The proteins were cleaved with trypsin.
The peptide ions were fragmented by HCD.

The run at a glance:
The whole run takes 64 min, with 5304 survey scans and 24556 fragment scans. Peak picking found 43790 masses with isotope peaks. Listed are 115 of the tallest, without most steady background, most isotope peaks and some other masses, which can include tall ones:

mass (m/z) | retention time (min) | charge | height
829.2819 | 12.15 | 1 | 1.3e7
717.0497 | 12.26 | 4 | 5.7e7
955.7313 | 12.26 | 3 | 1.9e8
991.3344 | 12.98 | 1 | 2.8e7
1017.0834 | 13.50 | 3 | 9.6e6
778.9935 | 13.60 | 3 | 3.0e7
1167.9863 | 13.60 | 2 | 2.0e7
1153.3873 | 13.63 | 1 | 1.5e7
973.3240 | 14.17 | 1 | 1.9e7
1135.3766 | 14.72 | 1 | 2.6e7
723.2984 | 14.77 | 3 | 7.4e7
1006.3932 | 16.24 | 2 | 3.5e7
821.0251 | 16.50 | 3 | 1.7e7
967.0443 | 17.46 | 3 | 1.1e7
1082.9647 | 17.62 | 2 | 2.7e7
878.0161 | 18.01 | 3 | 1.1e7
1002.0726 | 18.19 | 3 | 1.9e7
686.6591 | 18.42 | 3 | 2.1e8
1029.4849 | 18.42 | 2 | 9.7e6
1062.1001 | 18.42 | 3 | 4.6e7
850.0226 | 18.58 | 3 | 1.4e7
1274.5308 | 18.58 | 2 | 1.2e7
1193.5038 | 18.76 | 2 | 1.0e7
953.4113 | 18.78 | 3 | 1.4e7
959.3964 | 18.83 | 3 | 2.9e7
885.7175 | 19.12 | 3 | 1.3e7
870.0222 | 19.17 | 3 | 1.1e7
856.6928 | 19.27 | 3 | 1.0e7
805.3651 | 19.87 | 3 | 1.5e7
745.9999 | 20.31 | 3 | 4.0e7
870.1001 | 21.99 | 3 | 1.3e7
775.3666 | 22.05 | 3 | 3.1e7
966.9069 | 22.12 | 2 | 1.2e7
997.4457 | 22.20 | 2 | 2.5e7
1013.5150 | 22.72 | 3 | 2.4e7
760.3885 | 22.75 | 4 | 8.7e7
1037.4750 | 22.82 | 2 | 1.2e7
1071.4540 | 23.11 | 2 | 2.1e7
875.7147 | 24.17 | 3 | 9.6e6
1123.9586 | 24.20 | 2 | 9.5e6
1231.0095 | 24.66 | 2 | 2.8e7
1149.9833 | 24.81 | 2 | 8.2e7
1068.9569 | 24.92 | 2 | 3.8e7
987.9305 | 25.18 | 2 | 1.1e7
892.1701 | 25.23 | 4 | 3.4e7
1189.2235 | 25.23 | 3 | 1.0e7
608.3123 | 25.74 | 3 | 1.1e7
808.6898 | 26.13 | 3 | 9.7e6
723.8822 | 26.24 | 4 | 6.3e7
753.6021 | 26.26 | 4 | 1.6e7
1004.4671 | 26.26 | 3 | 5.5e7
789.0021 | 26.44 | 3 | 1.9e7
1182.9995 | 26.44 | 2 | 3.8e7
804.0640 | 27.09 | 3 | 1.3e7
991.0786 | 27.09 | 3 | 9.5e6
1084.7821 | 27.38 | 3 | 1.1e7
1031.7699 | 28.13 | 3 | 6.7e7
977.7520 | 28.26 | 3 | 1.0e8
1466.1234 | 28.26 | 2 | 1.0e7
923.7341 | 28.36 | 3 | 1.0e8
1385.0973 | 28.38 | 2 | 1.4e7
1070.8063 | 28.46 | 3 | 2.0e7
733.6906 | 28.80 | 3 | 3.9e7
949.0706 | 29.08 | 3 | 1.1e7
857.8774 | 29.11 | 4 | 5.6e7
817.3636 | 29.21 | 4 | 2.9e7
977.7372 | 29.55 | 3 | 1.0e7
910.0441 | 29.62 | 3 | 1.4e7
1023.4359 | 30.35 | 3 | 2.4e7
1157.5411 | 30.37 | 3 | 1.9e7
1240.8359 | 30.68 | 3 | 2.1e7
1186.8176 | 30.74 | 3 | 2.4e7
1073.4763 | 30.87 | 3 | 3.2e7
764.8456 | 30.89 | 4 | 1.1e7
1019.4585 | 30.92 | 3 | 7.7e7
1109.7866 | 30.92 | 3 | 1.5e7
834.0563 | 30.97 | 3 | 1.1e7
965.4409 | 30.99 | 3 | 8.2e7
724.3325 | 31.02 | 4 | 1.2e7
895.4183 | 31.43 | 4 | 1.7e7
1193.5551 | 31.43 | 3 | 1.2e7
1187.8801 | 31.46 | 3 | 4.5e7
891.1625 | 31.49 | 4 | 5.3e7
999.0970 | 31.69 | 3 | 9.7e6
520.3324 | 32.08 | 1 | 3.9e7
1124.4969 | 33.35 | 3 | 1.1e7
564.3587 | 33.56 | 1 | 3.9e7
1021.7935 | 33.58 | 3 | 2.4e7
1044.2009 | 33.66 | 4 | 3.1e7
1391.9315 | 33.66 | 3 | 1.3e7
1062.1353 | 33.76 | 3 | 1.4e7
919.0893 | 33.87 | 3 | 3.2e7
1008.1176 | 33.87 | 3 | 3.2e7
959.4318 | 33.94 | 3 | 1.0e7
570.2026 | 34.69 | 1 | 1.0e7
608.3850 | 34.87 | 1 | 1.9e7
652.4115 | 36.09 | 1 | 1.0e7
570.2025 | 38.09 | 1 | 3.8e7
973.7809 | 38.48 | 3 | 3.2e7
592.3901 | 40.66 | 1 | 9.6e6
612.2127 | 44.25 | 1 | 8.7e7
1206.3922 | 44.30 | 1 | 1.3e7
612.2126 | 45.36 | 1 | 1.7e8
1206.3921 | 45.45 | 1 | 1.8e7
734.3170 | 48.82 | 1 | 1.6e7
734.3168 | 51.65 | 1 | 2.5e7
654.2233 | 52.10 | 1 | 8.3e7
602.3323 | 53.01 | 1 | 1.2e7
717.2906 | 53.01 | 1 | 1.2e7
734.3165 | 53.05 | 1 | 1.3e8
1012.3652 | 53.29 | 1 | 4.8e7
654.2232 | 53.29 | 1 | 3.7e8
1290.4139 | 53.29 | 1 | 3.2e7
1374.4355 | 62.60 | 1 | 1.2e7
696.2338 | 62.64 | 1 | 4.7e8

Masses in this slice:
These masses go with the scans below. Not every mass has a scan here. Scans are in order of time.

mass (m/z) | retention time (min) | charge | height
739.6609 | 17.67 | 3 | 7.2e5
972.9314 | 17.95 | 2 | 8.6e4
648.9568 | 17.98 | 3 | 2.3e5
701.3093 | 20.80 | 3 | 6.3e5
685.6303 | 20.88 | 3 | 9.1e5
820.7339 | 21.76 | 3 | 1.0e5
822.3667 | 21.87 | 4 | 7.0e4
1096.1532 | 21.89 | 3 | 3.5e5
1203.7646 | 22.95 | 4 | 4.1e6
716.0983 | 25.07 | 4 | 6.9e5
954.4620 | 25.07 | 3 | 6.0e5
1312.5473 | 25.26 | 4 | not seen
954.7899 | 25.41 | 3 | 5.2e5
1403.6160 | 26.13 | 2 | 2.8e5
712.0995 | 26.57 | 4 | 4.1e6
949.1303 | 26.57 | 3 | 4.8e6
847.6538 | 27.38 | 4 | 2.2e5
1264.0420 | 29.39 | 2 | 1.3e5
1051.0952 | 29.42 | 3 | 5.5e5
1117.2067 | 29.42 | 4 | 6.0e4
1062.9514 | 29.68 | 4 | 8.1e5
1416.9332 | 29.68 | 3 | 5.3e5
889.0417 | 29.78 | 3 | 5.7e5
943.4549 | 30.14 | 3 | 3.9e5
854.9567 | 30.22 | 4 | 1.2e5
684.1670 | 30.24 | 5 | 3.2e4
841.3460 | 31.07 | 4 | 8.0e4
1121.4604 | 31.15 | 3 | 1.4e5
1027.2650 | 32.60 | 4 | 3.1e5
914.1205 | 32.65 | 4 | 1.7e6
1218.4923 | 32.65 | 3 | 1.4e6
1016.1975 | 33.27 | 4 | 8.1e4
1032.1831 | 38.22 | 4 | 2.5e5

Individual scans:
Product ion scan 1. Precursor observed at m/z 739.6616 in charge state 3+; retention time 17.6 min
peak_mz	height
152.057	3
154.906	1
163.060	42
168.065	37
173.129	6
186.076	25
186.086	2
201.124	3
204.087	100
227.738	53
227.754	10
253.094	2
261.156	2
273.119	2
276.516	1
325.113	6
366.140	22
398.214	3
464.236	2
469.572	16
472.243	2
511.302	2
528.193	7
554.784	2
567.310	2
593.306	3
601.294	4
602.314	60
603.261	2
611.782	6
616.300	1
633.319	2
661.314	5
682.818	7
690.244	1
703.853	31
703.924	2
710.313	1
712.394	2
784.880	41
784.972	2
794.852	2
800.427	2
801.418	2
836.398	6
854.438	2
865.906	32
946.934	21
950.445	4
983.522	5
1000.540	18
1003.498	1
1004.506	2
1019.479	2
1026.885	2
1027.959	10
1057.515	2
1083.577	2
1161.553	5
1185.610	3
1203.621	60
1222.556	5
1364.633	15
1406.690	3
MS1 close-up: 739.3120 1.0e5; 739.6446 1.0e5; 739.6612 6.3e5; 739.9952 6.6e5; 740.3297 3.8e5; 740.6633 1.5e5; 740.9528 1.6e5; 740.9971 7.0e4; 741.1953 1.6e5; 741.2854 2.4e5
Proposed peptide: SLTTSLHN(HexNAc2Hex5)K (strong, 90%)
Labelled peaks: 168.065 is HexNAc-2H2O | 173.129 is a2 | 186.076 is HexNAc-H2O | 201.124 is b2 | 204.087 is HexNAc | 261.156 is y2 | 366.140 is HexHexNAc | 398.214 is y3 | 469.572 is Y2+++ | 472.243 is b5-H2O | 511.302 is y4 | 528.193 is Hex2HexNAc | 602.314 is Y1++ | 703.853 is Y2++ | 784.880 is Y3++ | 800.427 is y7 | 854.438 is b8 | 865.906 is Y4++ | 946.934 is Y5++ | 1000.540 is Y0 | 1203.621 is Y1 | 1406.690 is Y2

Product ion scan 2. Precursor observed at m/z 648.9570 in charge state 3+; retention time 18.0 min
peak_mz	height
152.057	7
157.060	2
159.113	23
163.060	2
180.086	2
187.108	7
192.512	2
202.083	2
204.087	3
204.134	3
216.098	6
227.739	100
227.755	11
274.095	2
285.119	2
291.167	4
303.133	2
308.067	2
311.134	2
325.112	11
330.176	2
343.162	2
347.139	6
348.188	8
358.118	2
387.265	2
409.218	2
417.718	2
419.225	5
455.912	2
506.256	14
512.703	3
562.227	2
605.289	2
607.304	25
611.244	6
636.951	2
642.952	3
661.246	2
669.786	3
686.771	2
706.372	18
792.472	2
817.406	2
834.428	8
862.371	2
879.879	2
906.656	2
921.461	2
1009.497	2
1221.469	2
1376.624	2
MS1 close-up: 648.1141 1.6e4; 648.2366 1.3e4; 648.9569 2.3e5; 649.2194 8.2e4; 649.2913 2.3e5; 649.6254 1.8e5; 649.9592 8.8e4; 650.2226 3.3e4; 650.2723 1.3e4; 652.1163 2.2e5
Proposed peptide: SVC(cam)SQSSSNSSQVTSAGSGK (very strong, 99%)
Labelled peaks: 159.113 is a2 | 187.108 is b2 | 202.083 is int SN | 204.134 is y2 | 216.098 is int SQ | 291.167 is y3 | 330.176 is y4-H2O | 347.139 is b3 | 348.188 is y4 | 417.718 is y9++ | 419.225 is y5 | 506.256 is y6 | 562.227 is b5 | 605.289 is y13++ | 607.304 is y7 | 642.952 is prec-H2O+++ | 706.372 is y8 | 817.406 is y9-NH3 | 834.428 is y9 | 879.879 is y18++ | 921.461 is y10 | 1221.469 is b12-H2O

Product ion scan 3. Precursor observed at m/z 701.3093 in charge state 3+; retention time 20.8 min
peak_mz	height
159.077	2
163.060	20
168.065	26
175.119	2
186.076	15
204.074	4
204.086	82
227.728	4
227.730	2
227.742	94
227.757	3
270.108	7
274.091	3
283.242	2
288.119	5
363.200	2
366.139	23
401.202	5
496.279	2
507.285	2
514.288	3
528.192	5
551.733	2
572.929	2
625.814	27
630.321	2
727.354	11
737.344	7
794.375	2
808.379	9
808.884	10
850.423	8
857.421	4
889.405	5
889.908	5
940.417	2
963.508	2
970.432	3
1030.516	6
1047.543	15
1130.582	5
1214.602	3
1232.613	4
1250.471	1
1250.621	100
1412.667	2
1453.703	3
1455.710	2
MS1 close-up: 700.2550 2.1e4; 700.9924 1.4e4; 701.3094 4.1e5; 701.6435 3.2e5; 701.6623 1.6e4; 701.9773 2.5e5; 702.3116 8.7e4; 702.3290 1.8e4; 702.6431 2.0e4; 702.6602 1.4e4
Proposed peptide: GTEILGN(HexNAc2Hex4)STR (strong, 90%)
Labelled peaks: 159.077 is b2 | 168.065 is HexNAc-2H2O | 175.119 is y1 | 186.076 is HexNAc-H2O | 204.086 is HexNAc | 270.108 is b3-H2O | 288.119 is b3 | 363.200 is y3 | 366.139 is HexHexNAc | 401.202 is b4 | 496.279 is b5-H2O | 514.288 is b5 | 528.192 is Hex2HexNAc | 625.814 is Y1++ | 630.321 is y6-NH3 | 727.354 is Y2++ | 808.379 is Y3++ | 808.884 is Y3++ isotope | 889.405 is Y4++ | 889.908 is Y4++ isotope | 970.432 is Y5++ | 1047.543 is Y0 | 1250.621 is Y1 | 1453.703 is Y2

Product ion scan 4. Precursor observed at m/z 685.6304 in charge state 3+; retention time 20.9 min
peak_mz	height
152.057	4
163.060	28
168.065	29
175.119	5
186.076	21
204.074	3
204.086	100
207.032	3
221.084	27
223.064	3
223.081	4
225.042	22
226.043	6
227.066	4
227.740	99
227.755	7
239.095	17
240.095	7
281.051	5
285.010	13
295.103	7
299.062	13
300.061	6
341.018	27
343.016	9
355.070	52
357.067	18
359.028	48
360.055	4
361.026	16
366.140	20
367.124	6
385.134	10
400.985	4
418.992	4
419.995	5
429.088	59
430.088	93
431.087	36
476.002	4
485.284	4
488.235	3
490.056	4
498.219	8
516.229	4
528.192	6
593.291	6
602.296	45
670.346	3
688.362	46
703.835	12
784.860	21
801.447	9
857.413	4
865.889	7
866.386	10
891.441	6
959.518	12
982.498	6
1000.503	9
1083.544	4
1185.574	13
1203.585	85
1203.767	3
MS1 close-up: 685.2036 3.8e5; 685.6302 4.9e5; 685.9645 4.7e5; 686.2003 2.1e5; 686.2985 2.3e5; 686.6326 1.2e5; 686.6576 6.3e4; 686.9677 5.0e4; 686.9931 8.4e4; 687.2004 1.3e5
Proposed peptide: EDGTLPVN(HexNAc2Hex4)R (strong, 90%)
Labelled peaks: 168.065 is HexNAc-2H2O | 175.119 is y1 | 186.076 is HexNAc-H2O | 204.086 is HexNAc | 227.066 is b2-H2O | 366.140 is HexHexNAc | 385.134 is b4-H2O | 485.284 is y4 | 488.235 is a5 | 498.219 is b5-H2O | 516.229 is b5 | 528.192 is Hex2HexNAc | 602.296 is Y1++ | 703.835 is Y2++ | 784.860 is Y3++ | 865.889 is Y4++ | 866.386 is Y4++ isotope | 1000.503 is Y0 | 1203.585 is Y1

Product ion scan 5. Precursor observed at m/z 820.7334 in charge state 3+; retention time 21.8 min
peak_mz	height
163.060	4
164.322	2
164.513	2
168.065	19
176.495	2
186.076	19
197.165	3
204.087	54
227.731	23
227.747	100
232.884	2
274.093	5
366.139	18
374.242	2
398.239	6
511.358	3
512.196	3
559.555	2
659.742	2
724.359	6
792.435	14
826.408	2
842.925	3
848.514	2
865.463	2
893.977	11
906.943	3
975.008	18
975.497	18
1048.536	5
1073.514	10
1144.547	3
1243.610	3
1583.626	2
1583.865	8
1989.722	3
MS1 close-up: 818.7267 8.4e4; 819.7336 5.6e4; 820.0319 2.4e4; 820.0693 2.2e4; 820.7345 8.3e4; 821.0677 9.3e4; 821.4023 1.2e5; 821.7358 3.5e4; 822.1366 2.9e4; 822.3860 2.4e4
Proposed peptide: KVLVAPPSEEAN(HexNAc2Hex2Fuc1)TTK (strong, 90%)
Labelled peaks: 168.065 is HexNAc-2H2O | 186.076 is HexNAc-H2O | 204.087 is HexNAc | 366.139 is HexHexNAc | 511.358 is b5 | 512.196 is HexHexNAcFuc | 792.435 is Y0++ | 893.977 is Y1++ | 1073.514 is y10 | 1144.547 is y11 | 1243.610 is y12 | 1583.865 is Y0

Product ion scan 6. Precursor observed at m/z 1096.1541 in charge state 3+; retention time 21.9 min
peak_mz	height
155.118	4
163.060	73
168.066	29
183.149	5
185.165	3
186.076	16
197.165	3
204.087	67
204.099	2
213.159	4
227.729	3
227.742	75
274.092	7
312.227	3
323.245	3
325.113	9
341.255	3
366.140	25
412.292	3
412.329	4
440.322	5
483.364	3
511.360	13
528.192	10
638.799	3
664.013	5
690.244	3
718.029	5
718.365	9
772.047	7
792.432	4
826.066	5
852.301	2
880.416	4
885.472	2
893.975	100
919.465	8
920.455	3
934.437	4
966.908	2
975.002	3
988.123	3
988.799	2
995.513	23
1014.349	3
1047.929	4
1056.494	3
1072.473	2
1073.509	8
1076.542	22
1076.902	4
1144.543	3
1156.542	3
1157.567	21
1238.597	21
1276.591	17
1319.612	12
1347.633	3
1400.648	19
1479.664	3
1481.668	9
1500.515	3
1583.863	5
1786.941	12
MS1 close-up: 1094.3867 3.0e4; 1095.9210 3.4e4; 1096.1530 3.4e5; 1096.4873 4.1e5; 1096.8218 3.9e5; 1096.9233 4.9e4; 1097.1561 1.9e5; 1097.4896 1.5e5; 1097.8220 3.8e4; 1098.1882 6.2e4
Proposed peptide: KVLVAPPSEEANTTK with an N-glycan of about 1703 Da, composition not settled (strong, 90%)
Labelled peaks: 168.066 is HexNAc-2H2O | 185.165 is int VL-CO | 186.076 is HexNAc-H2O | 204.087 is HexNAc | 213.159 is int VL | 312.227 is int VLV | 323.245 is b3-H2O | 341.255 is b3 | 366.140 is HexHexNAc | 412.329 is a4 | 440.322 is b4 | 483.364 is a5 | 511.360 is b5 | 528.192 is Hex2HexNAc | 664.013 is Y2+++ | 718.029 is Y3+++ | 718.365 is Y3+++ isotope | 772.047 is Y4+++ | 792.432 is Y0++ | 826.066 is Y5+++ | 893.975 is Y1++ | 995.513 is Y2++ | 1073.509 is y10 | 1076.542 is Y3++ | 1144.543 is y11 | 1157.567 is Y4++ | 1238.597 is Y5++ | 1583.863 is Y0 | 1786.941 is Y1

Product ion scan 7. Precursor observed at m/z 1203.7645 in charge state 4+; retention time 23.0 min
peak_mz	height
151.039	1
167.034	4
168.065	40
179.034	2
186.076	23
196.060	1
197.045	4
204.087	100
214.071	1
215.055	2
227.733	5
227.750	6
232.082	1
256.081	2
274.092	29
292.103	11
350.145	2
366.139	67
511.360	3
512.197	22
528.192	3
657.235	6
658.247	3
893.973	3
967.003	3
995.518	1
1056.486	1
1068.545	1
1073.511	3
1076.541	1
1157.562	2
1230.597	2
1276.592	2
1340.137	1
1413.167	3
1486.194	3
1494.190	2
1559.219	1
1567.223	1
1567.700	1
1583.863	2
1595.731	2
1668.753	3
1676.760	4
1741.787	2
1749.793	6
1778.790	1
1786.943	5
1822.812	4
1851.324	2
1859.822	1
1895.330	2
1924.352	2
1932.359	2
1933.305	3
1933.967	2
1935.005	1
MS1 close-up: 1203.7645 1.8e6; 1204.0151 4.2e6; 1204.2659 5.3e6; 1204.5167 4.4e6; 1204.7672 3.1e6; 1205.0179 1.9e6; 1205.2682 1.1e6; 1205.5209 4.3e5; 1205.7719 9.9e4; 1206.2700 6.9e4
Proposed peptide: none found

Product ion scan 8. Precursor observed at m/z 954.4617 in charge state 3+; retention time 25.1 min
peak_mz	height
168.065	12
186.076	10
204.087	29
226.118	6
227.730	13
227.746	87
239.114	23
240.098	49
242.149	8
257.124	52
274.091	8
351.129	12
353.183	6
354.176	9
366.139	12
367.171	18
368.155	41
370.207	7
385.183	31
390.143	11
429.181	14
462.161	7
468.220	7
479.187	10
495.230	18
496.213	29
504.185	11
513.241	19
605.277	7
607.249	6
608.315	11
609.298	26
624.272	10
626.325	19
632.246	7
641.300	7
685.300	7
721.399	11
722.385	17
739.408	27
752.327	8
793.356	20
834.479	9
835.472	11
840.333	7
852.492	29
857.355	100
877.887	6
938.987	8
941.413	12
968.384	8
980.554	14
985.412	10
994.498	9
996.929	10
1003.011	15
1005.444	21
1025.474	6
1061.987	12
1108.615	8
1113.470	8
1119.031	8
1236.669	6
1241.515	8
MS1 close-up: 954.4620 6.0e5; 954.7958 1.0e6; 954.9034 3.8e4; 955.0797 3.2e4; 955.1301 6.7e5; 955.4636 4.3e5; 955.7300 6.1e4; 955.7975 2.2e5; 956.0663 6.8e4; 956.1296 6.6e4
Proposed peptide: QQQQLLIQQQQQQQQQPQQNHM(ox)S (very strong, 99%)
Labelled peaks: 226.118 is int QP | 239.114 is b2-H2O | 240.098 is b2-NH3 | 242.149 is int QL | 257.124 is b2 | 354.176 is int QQP | 367.171 is b3-H2O | 368.155 is b3-NH3 | 370.207 is int QQL | 385.183 is b3 | 390.143 is y3 | 429.181 is y7++ | 468.220 is int PQQN | 495.230 is b4-H2O | 496.213 is b4-NH3 | 504.185 is y4 | 513.241 is b4 | 605.277 is int PQQNH | 608.315 is b5-H2O | 609.298 is b5-NH3 | 626.325 is b5 | 632.246 is y5 | 685.300 is y11++ | 721.399 is b6-H2O | 722.385 is b6-NH3 | 739.408 is b6 | 793.356 is y7-CH4SO | 834.479 is b7-H2O | 835.472 is b7-NH3 | 840.333 is y7-NH3 | 852.492 is b7 | 857.355 is y7 | 941.413 is y15++ | 968.384 is y8-NH3 | 980.554 is b8 | 985.412 is y8 | 996.929 is y16-NH3++ | 1005.444 is y16++ | 1061.987 is y17++ | 1108.615 is b9 | 1113.470 is y9 | 1236.669 is b10

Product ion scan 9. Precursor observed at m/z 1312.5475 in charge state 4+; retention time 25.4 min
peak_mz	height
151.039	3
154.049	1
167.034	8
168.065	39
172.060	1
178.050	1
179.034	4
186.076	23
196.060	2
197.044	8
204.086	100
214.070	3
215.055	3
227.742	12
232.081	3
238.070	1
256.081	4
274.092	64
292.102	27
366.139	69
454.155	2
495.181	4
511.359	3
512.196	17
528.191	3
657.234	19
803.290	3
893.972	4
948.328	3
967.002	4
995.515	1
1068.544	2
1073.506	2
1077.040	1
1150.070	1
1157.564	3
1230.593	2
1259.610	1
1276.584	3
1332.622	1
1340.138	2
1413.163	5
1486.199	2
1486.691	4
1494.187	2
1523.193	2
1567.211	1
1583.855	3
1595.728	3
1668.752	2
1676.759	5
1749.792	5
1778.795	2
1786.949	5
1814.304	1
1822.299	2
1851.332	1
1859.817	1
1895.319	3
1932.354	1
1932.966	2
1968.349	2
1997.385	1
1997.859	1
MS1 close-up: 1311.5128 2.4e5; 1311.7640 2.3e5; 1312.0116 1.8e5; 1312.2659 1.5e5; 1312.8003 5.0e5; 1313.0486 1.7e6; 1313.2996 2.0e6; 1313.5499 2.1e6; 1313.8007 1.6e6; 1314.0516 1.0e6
Proposed peptide: not identified

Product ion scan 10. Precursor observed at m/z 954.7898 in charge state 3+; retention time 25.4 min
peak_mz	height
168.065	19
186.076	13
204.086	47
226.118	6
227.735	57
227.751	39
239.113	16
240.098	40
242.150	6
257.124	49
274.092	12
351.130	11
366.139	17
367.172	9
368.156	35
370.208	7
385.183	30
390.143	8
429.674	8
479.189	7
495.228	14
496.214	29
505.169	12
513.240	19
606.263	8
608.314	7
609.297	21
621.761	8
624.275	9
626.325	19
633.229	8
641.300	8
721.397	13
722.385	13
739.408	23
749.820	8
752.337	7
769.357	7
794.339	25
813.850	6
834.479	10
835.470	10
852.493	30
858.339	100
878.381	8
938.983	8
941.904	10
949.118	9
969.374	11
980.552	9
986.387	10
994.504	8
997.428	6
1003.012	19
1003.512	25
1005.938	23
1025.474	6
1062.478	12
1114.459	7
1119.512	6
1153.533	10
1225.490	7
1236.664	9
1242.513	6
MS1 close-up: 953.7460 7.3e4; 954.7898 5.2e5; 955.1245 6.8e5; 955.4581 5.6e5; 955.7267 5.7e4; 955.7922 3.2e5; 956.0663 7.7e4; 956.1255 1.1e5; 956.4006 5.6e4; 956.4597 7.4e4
Compared with scan 8, this peptide measures about 0.98 Da heavier. Recurring here: that scan's b3, b4, b5, b6, b7, b8, b10 and y3. Shifted by that mass, divided by the ion's charge: that scan's y4 to 505.169, y5 to 633.229, y7 to 858.339, y7++ to 429.674, y9 to 1114.459.
Proposed peptide: QQQQLLIQQQQQQQQQPQQN(deam)HM(ox)S (strong, 95%)
Labelled peaks: 226.118 is int QP | 239.113 is b2-H2O | 240.098 is b2-NH3 | 242.150 is int QL | 257.124 is b2 | 367.172 is b3-H2O | 368.156 is b3-NH3 | 370.208 is int QQL | 385.183 is b3 | 390.143 is y3 | 429.674 is y7++ | 495.228 is b4-H2O | 496.214 is b4-NH3 | 505.169 is y4 | 513.240 is b4 | 606.263 is int PQQN(deam)H | 608.314 is b5-H2O | 609.297 is b5-NH3 | 621.761 is y10++ | 626.325 is b5 | 633.229 is y5 | 721.397 is b6-H2O | 722.385 is b6-NH3 | 739.408 is b6 | 749.820 is y12++ | 794.339 is y7-CH4SO | 813.850 is y13++ | 834.479 is b7-H2O | 835.470 is b7-NH3 | 852.493 is b7 | 858.339 is y7 | 941.904 is y15++ | 949.118 is prec-NH3+++ | 969.374 is y8-NH3 | 980.552 is b8 | 997.428 is y16-NH3++ | 1005.938 is y16++ | 1062.478 is y17++ | 1114.459 is y9 | 1225.490 is y10-NH3 | 1236.664 is b10 | 1242.513 is y10

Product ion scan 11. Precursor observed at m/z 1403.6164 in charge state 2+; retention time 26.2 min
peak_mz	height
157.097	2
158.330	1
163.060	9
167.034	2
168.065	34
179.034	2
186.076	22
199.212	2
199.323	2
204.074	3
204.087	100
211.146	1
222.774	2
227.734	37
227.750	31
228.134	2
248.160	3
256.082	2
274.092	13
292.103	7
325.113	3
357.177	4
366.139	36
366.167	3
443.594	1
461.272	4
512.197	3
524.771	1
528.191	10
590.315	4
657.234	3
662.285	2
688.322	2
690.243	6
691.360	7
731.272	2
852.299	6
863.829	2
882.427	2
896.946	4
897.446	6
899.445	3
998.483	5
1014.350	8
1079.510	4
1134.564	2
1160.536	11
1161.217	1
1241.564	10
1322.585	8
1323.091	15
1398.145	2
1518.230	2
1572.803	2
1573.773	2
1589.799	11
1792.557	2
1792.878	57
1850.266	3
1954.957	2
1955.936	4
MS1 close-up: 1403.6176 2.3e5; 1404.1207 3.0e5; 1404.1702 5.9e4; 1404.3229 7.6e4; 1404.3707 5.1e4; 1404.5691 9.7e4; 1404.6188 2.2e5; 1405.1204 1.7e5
Proposed peptide: GVAEVTENVTEGGVTK, glycosylated (about 1216 Da of glycan, composition uncertain) (strong, 90%)
Labelled peaks: 157.097 is b2 | 168.065 is HexNAc-2H2O | 186.076 is HexNAc-H2O | 204.087 is HexNAc | 228.134 is b3 | 248.160 is y2 | 357.177 is b4 | 366.139 is HexHexNAc | 461.272 is y5 | 528.191 is Hex2HexNAc | 590.315 is y6 | 691.360 is y7 | 882.427 is b9-NH3 | 896.946 is Y1++ | 897.446 is Y1++ isotope | 899.445 is b9 | 998.483 is Y2++ | 1079.510 is Y3++ | 1134.564 is y11 | 1160.536 is Y4++ | 1241.564 is Y5++ | 1589.799 is Y0 | 1792.878 is Y1

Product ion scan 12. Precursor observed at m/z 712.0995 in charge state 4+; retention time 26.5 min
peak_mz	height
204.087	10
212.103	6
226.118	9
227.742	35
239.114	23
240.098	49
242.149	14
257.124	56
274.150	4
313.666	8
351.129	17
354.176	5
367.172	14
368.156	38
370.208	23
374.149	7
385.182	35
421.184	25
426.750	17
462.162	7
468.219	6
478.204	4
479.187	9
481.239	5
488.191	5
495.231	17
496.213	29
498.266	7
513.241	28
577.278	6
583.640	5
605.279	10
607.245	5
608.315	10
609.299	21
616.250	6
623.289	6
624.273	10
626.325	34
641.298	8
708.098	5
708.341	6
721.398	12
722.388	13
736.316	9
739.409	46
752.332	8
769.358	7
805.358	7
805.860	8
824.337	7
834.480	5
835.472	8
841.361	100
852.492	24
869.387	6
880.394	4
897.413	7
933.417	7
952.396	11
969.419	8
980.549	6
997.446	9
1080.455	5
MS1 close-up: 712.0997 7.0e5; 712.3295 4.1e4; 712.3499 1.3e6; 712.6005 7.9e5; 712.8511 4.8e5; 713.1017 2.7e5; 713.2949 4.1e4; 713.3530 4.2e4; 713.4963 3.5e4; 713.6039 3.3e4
Against scan 8, the neutral mass is about 15.99 Da lighter. The peaks in common include scan 8's b2, b3, b4, b5, b6, b7 and b8. Moved by the same mass, divided by the ion's charge: that scan's y3 to 374.149, y4 to 488.191, y5 to 616.250, y7 to 841.361, y7++ to 421.184.
Proposed peptide: QQQQLLIQQQQQQQQQPQQNHMS (very strong, 99%)
Labelled peaks: 226.118 is int QP | 239.114 is b2-H2O | 240.098 is b2-NH3 | 242.149 is int QL | 257.124 is b2 | 354.176 is int QQP | 367.172 is b3-H2O | 368.156 is b3-NH3 | 370.208 is int QQL | 374.149 is y3 | 385.182 is b3 | 421.184 is y7++ | 468.219 is int PQQN | 488.191 is y4 | 495.231 is b4-H2O | 496.213 is b4-NH3 | 498.266 is int QQQL | 513.241 is b4 | 605.279 is int PQQNH | 608.315 is b5-H2O | 609.299 is b5-NH3 | 616.250 is y5 | 626.325 is b5 | 721.398 is b6-H2O | 722.388 is b6-NH3 | 736.316 is int PQQNHM | 739.409 is b6 | 805.358 is y13++ | 805.860 is y13++ isotope | 824.337 is y7-NH3 | 834.480 is b7-H2O | 835.472 is b7-NH3 | 841.361 is y7 | 852.492 is b7 | 869.387 is y14++ | 933.417 is y15++ | 952.396 is y8-NH3 | 969.419 is y8 | 980.549 is b8 | 997.446 is y16++ | 1080.455 is y9-NH3

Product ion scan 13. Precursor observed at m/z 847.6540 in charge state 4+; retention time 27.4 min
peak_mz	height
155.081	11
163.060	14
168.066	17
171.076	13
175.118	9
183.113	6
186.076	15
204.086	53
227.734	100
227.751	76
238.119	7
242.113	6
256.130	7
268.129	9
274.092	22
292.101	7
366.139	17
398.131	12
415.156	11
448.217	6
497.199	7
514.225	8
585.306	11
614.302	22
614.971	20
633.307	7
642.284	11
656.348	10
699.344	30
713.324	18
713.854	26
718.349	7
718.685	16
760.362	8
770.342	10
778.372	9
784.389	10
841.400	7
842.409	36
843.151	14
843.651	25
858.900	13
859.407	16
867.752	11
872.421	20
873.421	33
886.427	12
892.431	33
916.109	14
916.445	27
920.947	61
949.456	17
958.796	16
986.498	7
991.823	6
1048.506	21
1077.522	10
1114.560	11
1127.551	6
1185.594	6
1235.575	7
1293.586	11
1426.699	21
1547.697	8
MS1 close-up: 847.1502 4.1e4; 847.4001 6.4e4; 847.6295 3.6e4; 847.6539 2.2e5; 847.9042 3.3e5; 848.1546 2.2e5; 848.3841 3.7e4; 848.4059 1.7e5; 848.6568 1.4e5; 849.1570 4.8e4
Proposed peptide: no confident match

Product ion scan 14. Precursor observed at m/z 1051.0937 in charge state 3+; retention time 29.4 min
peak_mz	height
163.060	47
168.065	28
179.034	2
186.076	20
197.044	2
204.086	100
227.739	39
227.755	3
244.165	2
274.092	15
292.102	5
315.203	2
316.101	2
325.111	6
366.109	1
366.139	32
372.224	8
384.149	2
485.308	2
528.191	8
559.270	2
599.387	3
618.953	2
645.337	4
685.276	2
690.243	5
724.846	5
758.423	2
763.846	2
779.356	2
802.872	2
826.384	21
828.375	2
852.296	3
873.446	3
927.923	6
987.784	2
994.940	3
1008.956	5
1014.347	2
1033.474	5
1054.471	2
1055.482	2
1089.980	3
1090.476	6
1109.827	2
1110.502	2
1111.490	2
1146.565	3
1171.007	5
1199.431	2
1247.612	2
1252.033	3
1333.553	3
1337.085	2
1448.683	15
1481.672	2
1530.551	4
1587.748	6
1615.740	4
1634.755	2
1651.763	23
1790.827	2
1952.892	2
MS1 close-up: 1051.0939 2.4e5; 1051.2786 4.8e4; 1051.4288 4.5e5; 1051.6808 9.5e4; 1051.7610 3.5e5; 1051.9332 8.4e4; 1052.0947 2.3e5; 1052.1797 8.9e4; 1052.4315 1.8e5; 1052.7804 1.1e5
Proposed peptide: NSTLC(cam)DLC(cam)IGPAK, glycosylated (about 1703 Da of glycan, composition uncertain) (strong, 90%)
Labelled peaks: 168.065 is HexNAc-2H2O | 186.076 is HexNAc-H2O | 204.086 is HexNAc | 315.203 is y3 | 366.139 is HexHexNAc | 372.224 is y4 | 485.308 is y5 | 528.191 is Hex2HexNAc | 618.953 is Y2+++ | 645.337 is y6 | 724.846 is Y0++ | 758.423 is y7 | 826.384 is Y1++ | 873.446 is y8 | 927.923 is Y2++ | 1008.956 is Y3++ | 1033.474 is y9 | 1089.980 is Y4++ | 1090.476 is Y4++ isotope | 1146.565 is y10 | 1171.007 is Y5++ | 1247.612 is y11 | 1448.683 is Y0 | 1651.763 is Y1

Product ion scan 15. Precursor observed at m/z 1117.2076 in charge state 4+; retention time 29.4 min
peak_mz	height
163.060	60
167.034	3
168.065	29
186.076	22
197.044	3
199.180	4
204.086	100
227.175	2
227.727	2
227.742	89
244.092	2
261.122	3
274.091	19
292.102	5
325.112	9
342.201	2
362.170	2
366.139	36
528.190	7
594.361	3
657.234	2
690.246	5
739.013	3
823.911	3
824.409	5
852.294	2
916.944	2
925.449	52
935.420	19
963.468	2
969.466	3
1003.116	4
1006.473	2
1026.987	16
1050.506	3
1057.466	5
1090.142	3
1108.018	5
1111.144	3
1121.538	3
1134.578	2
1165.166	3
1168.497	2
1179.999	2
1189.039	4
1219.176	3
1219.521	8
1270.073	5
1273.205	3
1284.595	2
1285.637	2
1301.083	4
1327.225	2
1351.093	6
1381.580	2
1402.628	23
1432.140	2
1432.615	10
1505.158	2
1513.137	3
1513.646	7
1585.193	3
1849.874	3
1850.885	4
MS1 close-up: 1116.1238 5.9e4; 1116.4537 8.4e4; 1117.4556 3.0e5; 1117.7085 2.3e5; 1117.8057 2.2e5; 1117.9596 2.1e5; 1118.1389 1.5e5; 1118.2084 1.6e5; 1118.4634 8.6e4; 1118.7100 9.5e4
Proposed peptide: ILDQAC(cam)GTDNQTYASSC(cam)HLFATK, glycosylated (about 1865 Da of glycan, composition uncertain) (strong, 90%)
Labelled peaks: 168.065 is HexNAc-2H2O | 186.076 is HexNAc-H2O | 199.180 is a2 | 204.086 is HexNAc | 227.175 is b2 | 244.092 is int DQ | 342.201 is b3 | 366.139 is HexHexNAc | 528.190 is Hex2HexNAc | 935.420 is Y1+++ | 963.468 is y8 | 1003.116 is Y2+++ | 1050.506 is y9 | 1111.144 is Y4+++ | 1121.538 is y10 | 1165.166 is Y5+++ | 1168.497 is b21-H2O++ | 1219.521 is b22-NH3++ | 1284.595 is y11 | 1301.083 is Y0++ | 1402.628 is Y1++ | 1585.193 is Y3++

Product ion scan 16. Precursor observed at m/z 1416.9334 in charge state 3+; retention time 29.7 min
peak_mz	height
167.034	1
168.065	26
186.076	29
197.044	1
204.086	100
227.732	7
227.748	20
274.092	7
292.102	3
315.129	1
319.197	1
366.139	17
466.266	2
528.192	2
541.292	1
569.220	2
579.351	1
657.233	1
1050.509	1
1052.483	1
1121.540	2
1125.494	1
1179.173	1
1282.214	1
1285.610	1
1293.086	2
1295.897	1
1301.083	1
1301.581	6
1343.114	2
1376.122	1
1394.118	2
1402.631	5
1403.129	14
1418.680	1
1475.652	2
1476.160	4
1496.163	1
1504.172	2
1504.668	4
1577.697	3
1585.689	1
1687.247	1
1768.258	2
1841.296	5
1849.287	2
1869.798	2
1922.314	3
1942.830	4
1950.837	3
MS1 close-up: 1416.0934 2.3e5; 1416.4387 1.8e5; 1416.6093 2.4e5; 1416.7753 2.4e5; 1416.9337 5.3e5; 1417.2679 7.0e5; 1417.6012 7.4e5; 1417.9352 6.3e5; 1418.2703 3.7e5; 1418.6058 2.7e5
Proposed peptide: ILDQAC(cam)GTDNQTYASSC(cam)HLFATK with an N-glycan of about 1648 Da, composition not settled (strong, 90%)
Labelled peaks: 168.065 is HexNAc-2H2O | 186.076 is HexNAc-H2O | 204.086 is HexNAc | 315.129 is int DQA | 319.197 is y3 | 366.139 is HexHexNAc | 466.266 is y4 | 528.192 is Hex2HexNAc | 541.292 is b5 | 579.351 is y5 | 1050.509 is y9 | 1121.540 is y10 | 1301.083 is Y0++ | 1402.631 is Y1++ | 1403.129 is Y1++ isotope | 1475.652 is Y1+Fuc++ | 1476.160 is Y1+Fuc++ isotope | 1504.172 is Y2++ | 1504.668 is Y2++ isotope

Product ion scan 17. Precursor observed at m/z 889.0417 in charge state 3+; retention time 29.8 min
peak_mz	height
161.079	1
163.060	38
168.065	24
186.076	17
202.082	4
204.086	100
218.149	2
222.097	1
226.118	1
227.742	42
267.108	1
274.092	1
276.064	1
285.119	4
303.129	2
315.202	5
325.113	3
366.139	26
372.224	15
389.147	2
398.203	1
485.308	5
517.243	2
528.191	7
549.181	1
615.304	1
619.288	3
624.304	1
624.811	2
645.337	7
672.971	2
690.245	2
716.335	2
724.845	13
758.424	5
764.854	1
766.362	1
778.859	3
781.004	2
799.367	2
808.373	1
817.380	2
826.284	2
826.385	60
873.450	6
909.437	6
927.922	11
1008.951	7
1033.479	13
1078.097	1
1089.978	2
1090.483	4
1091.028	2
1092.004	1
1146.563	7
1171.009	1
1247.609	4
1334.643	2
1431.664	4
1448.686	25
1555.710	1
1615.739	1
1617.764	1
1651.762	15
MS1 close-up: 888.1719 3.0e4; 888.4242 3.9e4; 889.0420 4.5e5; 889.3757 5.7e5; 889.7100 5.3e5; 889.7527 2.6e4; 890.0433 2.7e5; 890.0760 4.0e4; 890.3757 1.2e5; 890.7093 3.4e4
Proposed peptide: N(HexNAc2Hex5)STLC(cam)DLC(cam)IGPAK (strong, 90%)
Labelled peaks: 168.065 is HexNAc-2H2O | 186.076 is HexNAc-H2O | 202.082 is b2 | 204.086 is HexNAc | 218.149 is y2 | 226.118 is int GPA | 276.064 is int C(cam)D | 285.119 is b3-H2O | 303.129 is b3 | 315.202 is y3 | 366.139 is HexHexNAc | 372.224 is y4 | 389.147 is int LC(cam)D | 398.203 is b4-H2O | 485.308 is y5 | 517.243 is y9++ | 528.191 is Hex2HexNAc | 549.181 is int C(cam)DLC(cam) | 615.304 is y11-H2O++ | 624.304 is y11++ | 624.811 is y11++ isotope | 645.337 is y6 | 672.971 is Y3+++ | 724.845 is Y0++ | 758.424 is y7 | 781.004 is Y5+++ | 826.385 is Y1++ | 873.450 is y8 | 927.922 is Y2++ | 1008.951 is Y3++ | 1033.479 is y9 | 1089.978 is Y4++ | 1090.483 is Y4++ isotope | 1146.563 is y10 | 1171.009 is Y5++ | 1247.609 is y11 | 1334.643 is y12 | 1448.686 is Y0 | 1651.762 is Y1

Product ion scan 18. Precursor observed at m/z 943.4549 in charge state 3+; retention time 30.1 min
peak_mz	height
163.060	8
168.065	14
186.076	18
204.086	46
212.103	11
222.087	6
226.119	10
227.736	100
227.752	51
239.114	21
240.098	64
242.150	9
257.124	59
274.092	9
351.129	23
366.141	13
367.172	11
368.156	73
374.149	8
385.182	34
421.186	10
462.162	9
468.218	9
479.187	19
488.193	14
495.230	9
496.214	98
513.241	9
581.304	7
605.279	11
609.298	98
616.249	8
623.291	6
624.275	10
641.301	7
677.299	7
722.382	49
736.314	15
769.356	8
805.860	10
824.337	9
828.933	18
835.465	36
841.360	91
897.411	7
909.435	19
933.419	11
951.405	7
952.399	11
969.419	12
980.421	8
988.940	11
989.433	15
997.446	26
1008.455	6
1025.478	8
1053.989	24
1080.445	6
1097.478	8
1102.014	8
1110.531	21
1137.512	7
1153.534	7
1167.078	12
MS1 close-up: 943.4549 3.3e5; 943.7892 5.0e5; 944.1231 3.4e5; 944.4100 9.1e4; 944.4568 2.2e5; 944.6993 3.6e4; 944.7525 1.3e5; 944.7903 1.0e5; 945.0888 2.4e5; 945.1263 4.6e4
Relative to scan 12, this peptide measures about 17.03 Da lighter. Recurring here: scan 12's y3, y4, y5, y7, y7++, y8, y15++ and y16++. Shifted by that mass: scan 12's b2 to 240.098, b3 to 368.156, b4 to 496.214, b5 to 609.298, b6 to 722.382.
Proposed peptide: (pyro)-QQQQLLIQQQQQQQQQPQQNHMS (very strong, 99%)
Labelled peaks: 212.103 is a2 | 222.087 is b2-H2O | 226.119 is int QP | 240.098 is b2 | 242.150 is int QL | 257.124 is int QQ | 351.129 is b3-NH3 | 368.156 is b3 | 374.149 is y3 | 385.182 is int QQQ | 421.186 is y7++ | 468.218 is a4 | 479.187 is b4-NH3 | 488.193 is y4 | 496.214 is b4 | 513.241 is int QQQQ | 581.304 is a5 | 605.279 is int PQQNH | 609.298 is b5 | 616.249 is y5 | 677.299 is y11++ | 722.382 is b6 | 736.314 is int PQQNHM | 824.337 is y7-NH3 | 835.465 is b7 | 841.360 is y7 | 933.419 is y15++ | 951.405 is y8-H2O | 952.399 is y8-NH3 | 969.419 is y8 | 988.940 is y16-NH3++ | 997.446 is y16++ | 1053.989 is y17++ | 1080.445 is y9-NH3 | 1097.478 is y9 | 1102.014 is y18-NH3++ | 1110.531 is y18++ | 1167.078 is y19++

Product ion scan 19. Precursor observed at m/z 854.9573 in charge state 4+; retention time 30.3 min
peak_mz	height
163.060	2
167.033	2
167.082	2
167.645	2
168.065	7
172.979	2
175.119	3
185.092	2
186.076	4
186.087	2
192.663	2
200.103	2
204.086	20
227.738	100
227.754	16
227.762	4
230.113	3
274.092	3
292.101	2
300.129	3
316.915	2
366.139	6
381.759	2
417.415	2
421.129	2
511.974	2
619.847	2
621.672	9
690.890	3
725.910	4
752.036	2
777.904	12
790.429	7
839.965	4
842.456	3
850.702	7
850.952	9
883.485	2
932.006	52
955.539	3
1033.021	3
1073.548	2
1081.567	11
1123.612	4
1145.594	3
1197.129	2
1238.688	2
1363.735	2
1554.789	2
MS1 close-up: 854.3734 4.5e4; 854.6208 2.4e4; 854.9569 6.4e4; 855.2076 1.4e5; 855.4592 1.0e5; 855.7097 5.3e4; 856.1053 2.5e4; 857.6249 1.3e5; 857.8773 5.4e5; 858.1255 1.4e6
Proposed peptide: KMLAAQAQLATQGGGQPSVEAPAAPRPTATQLTR (strong, 90%)
Labelled peaks: 175.119 is y1 | 300.129 is int QGGG | 621.672 is y18+++ | 725.910 is y14++ | 777.904 is b16++ | 839.965 is y16++ | 842.456 is b8 | 850.702 is prec-NH3++++ | 850.952 is prec-NH3++++ isotope | 883.485 is y17++ | 932.006 is y18++ | 955.539 is b9 | 1081.567 is y22++ | 1123.612 is y10-NH3 | 1145.594 is y23++ | 1554.789 is b16

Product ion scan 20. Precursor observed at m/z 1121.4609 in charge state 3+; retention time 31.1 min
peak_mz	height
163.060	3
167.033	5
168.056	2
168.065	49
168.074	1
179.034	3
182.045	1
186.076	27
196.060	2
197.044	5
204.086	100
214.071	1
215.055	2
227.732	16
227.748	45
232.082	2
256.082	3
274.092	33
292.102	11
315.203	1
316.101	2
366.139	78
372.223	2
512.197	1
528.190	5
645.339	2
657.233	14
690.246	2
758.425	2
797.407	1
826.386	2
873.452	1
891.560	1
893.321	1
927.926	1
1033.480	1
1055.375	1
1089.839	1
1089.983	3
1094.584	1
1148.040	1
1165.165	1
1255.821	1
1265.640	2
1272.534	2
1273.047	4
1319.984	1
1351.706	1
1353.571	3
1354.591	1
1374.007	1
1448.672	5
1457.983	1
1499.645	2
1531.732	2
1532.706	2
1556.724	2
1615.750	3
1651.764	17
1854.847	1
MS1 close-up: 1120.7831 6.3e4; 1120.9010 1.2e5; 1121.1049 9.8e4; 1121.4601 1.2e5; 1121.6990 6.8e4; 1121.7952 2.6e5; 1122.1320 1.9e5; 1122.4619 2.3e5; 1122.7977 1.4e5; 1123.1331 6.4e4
Proposed peptide: NSTLC(cam)DLC(cam)IGPAK plus an N-glycan near 1914 Da; its composition is open (strong, 90%)
Labelled peaks: 168.065 is HexNAc-2H2O | 186.076 is HexNAc-H2O | 204.086 is HexNAc | 274.092 is NeuAc-H2O | 292.102 is NeuAc | 315.203 is y3 | 366.139 is HexHexNAc | 372.223 is y4 | 528.190 is Hex2HexNAc | 645.339 is y6 | 657.233 is HexHexNAcNeuAc | 758.425 is y7 | 826.386 is Y1++ | 873.452 is y8 | 927.926 is Y2++ | 1033.480 is y9 | 1089.983 is Y4++ | 1651.764 is Y1 | 1854.847 is Y2

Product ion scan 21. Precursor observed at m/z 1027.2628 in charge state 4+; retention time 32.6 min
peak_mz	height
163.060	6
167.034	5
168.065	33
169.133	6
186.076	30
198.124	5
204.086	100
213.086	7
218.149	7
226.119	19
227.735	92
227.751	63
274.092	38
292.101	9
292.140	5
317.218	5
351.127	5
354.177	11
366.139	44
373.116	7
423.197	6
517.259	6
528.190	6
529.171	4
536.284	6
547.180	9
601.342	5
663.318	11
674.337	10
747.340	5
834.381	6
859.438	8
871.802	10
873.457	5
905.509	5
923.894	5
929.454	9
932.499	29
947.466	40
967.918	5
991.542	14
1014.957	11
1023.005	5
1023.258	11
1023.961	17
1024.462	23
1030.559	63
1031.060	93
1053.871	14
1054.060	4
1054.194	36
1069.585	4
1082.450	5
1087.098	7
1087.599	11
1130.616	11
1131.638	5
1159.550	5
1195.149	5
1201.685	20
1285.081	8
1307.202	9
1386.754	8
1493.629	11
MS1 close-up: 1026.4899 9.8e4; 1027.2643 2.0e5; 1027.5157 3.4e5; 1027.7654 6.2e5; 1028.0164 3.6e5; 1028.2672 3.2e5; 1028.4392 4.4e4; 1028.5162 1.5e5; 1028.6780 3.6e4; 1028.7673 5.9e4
Proposed peptide: SSVKDETSLPDC(cam)SSPQQSIPVPGHSVGQPISTGSQTLVAK (strong, 90%)
Labelled peaks: 218.149 is y2 | 292.140 is int PGH | 317.218 is y3 | 354.177 is int PQQ | 373.116 is int PDC(cam) | 517.259 is b5 | 547.180 is int PDC(cam)SS | 601.342 is y12++ | 834.381 is b8 | 871.802 is y26+++ | 929.454 is b9-H2O | 932.499 is y19++ | 947.466 is b9 | 991.542 is y10 | 1014.957 is b19-H2O++ | 1023.005 is prec-NH3++++ | 1023.258 is prec-NH3++++ isotope | 1023.961 is b19++ | 1024.462 is b19++ isotope | 1030.559 is y21++ | 1031.060 is y21++ isotope | 1053.871 is y31+++ | 1087.098 is y22++ | 1087.599 is y11-NH3 | 1130.616 is y23++ | 1159.550 is b11 | 1201.685 is y12 | 1307.202 is y26++ | 1386.754 is y14 | 1493.629 is b14

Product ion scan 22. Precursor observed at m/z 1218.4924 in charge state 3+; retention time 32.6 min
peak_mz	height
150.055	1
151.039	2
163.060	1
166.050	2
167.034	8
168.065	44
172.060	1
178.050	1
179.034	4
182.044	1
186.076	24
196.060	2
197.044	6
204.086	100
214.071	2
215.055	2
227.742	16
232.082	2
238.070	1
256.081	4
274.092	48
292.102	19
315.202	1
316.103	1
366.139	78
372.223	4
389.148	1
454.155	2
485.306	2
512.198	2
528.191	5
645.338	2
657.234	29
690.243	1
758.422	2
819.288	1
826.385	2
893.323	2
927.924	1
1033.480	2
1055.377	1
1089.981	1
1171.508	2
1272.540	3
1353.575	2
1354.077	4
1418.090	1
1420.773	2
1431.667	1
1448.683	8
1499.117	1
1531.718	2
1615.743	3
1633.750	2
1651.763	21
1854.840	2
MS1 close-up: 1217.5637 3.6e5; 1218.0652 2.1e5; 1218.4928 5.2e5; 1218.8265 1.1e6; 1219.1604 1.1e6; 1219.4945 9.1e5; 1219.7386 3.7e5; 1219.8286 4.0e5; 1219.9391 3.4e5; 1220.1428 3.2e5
Proposed peptide: NSTLC(cam)DLC(cam)IGPAK, glycosylated (about 2205 Da of glycan, composition uncertain) (strong, 90%)
Labelled peaks: 168.065 is HexNAc-2H2O | 186.076 is HexNAc-H2O | 204.086 is HexNAc | 274.092 is NeuAc-H2O | 292.102 is NeuAc | 315.202 is y3 | 366.139 is HexHexNAc | 372.223 is y4 | 389.148 is int LC(cam)D | 485.306 is y5 | 528.191 is Hex2HexNAc | 645.338 is y6 | 657.234 is HexHexNAcNeuAc | 758.422 is y7 | 826.385 is Y1++ | 927.924 is Y2++ | 1033.480 is y9 | 1089.981 is Y4++ | 1448.683 is Y0 | 1651.763 is Y1 | 1854.840 is Y2

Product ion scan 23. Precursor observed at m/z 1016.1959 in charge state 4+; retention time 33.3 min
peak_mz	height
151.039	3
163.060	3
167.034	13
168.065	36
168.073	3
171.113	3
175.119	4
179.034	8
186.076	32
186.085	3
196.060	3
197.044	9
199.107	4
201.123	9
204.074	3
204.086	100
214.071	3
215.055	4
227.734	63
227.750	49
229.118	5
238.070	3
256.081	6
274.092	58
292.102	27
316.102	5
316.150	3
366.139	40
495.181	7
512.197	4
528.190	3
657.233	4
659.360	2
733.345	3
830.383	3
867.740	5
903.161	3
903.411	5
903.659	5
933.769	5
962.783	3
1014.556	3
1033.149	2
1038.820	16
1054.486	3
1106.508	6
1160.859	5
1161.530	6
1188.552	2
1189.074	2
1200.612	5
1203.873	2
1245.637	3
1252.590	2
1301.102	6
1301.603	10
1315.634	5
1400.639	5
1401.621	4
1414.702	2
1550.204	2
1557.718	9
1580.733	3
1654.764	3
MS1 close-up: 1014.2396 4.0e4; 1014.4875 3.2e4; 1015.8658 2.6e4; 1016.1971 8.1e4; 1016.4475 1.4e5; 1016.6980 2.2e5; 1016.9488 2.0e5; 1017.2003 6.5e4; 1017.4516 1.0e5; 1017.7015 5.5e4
Proposed peptide: unassigned

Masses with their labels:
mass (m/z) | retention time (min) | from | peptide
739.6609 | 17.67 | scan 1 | SLTTSLHN(HexNAc2Hex5)K
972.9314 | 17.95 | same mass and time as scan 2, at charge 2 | SVC(cam)SQSSSNSSQVTSAGSGK
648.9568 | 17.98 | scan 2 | SVC(cam)SQSSSNSSQVTSAGSGK
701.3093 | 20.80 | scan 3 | GTEILGN(HexNAc2Hex4)STR
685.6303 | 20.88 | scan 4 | EDGTLPVN(HexNAc2Hex4)R
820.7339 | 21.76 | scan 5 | KVLVAPPSEEAN(HexNAc2Hex2Fuc1)TTK
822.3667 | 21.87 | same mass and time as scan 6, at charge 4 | KVLVAPPSEEANTTK carrying about 1703 Da of N-glycan of unsettled composition
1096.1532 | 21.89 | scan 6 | KVLVAPPSEEANTTK carrying about 1703 Da of N-glycan of unsettled composition
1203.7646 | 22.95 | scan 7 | unlabelled
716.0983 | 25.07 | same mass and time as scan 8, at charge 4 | QQQQLLIQQQQQQQQQPQQNHM(ox)S
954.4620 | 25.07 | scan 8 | QQQQLLIQQQQQQQQQPQQNHM(ox)S
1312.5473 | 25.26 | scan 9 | unlabelled
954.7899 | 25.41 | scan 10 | QQQQLLIQQQQQQQQQPQQN(deam)HM(ox)S
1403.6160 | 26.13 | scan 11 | GVAEVTENVTEGGVTK carrying about 1216 Da of N-glycan of unsettled composition
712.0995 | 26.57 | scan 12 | QQQQLLIQQQQQQQQQPQQNHMS
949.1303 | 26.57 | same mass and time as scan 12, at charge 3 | QQQQLLIQQQQQQQQQPQQNHMS
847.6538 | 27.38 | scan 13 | unlabelled
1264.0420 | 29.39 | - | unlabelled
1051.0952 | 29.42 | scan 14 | NSTLC(cam)DLC(cam)IGPAK plus an N-glycan near 1703 Da; its composition is open
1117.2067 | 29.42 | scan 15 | ILDQAC(cam)GTDNQTYASSC(cam)HLFATK carrying about 1865 Da of N-glycan of unsettled composition
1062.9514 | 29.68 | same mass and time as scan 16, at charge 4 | ILDQAC(cam)GTDNQTYASSC(cam)HLFATK plus an N-glycan near 1648 Da; its composition is open
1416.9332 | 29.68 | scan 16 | ILDQAC(cam)GTDNQTYASSC(cam)HLFATK with an N-glycan of about 1648 Da, composition not settled
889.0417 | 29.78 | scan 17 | N(HexNAc2Hex5)STLC(cam)DLC(cam)IGPAK
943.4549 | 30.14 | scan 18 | (pyro)-QQQQLLIQQQQQQQQQPQQNHMS
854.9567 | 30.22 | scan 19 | KMLAAQAQLATQGGGQPSVEAPAAPRPTATQLTR
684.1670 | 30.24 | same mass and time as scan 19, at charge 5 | KMLAAQAQLATQGGGQPSVEAPAAPRPTATQLTR
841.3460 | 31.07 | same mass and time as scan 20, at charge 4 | NSTLC(cam)DLC(cam)IGPAK, glycosylated (about 1914 Da of glycan, composition uncertain)
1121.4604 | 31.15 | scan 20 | NSTLC(cam)DLC(cam)IGPAK carrying about 1914 Da of N-glycan of unsettled composition
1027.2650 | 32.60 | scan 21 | SSVKDETSLPDC(cam)SSPQQSIPVPGHSVGQPISTGSQTLVAK
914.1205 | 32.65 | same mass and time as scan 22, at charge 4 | NSTLC(cam)DLC(cam)IGPAK carrying about 2205 Da of N-glycan of unsettled composition
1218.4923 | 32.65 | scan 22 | NSTLC(cam)DLC(cam)IGPAK with an N-glycan of about 2205 Da, composition not settled
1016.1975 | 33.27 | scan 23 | unlabelled
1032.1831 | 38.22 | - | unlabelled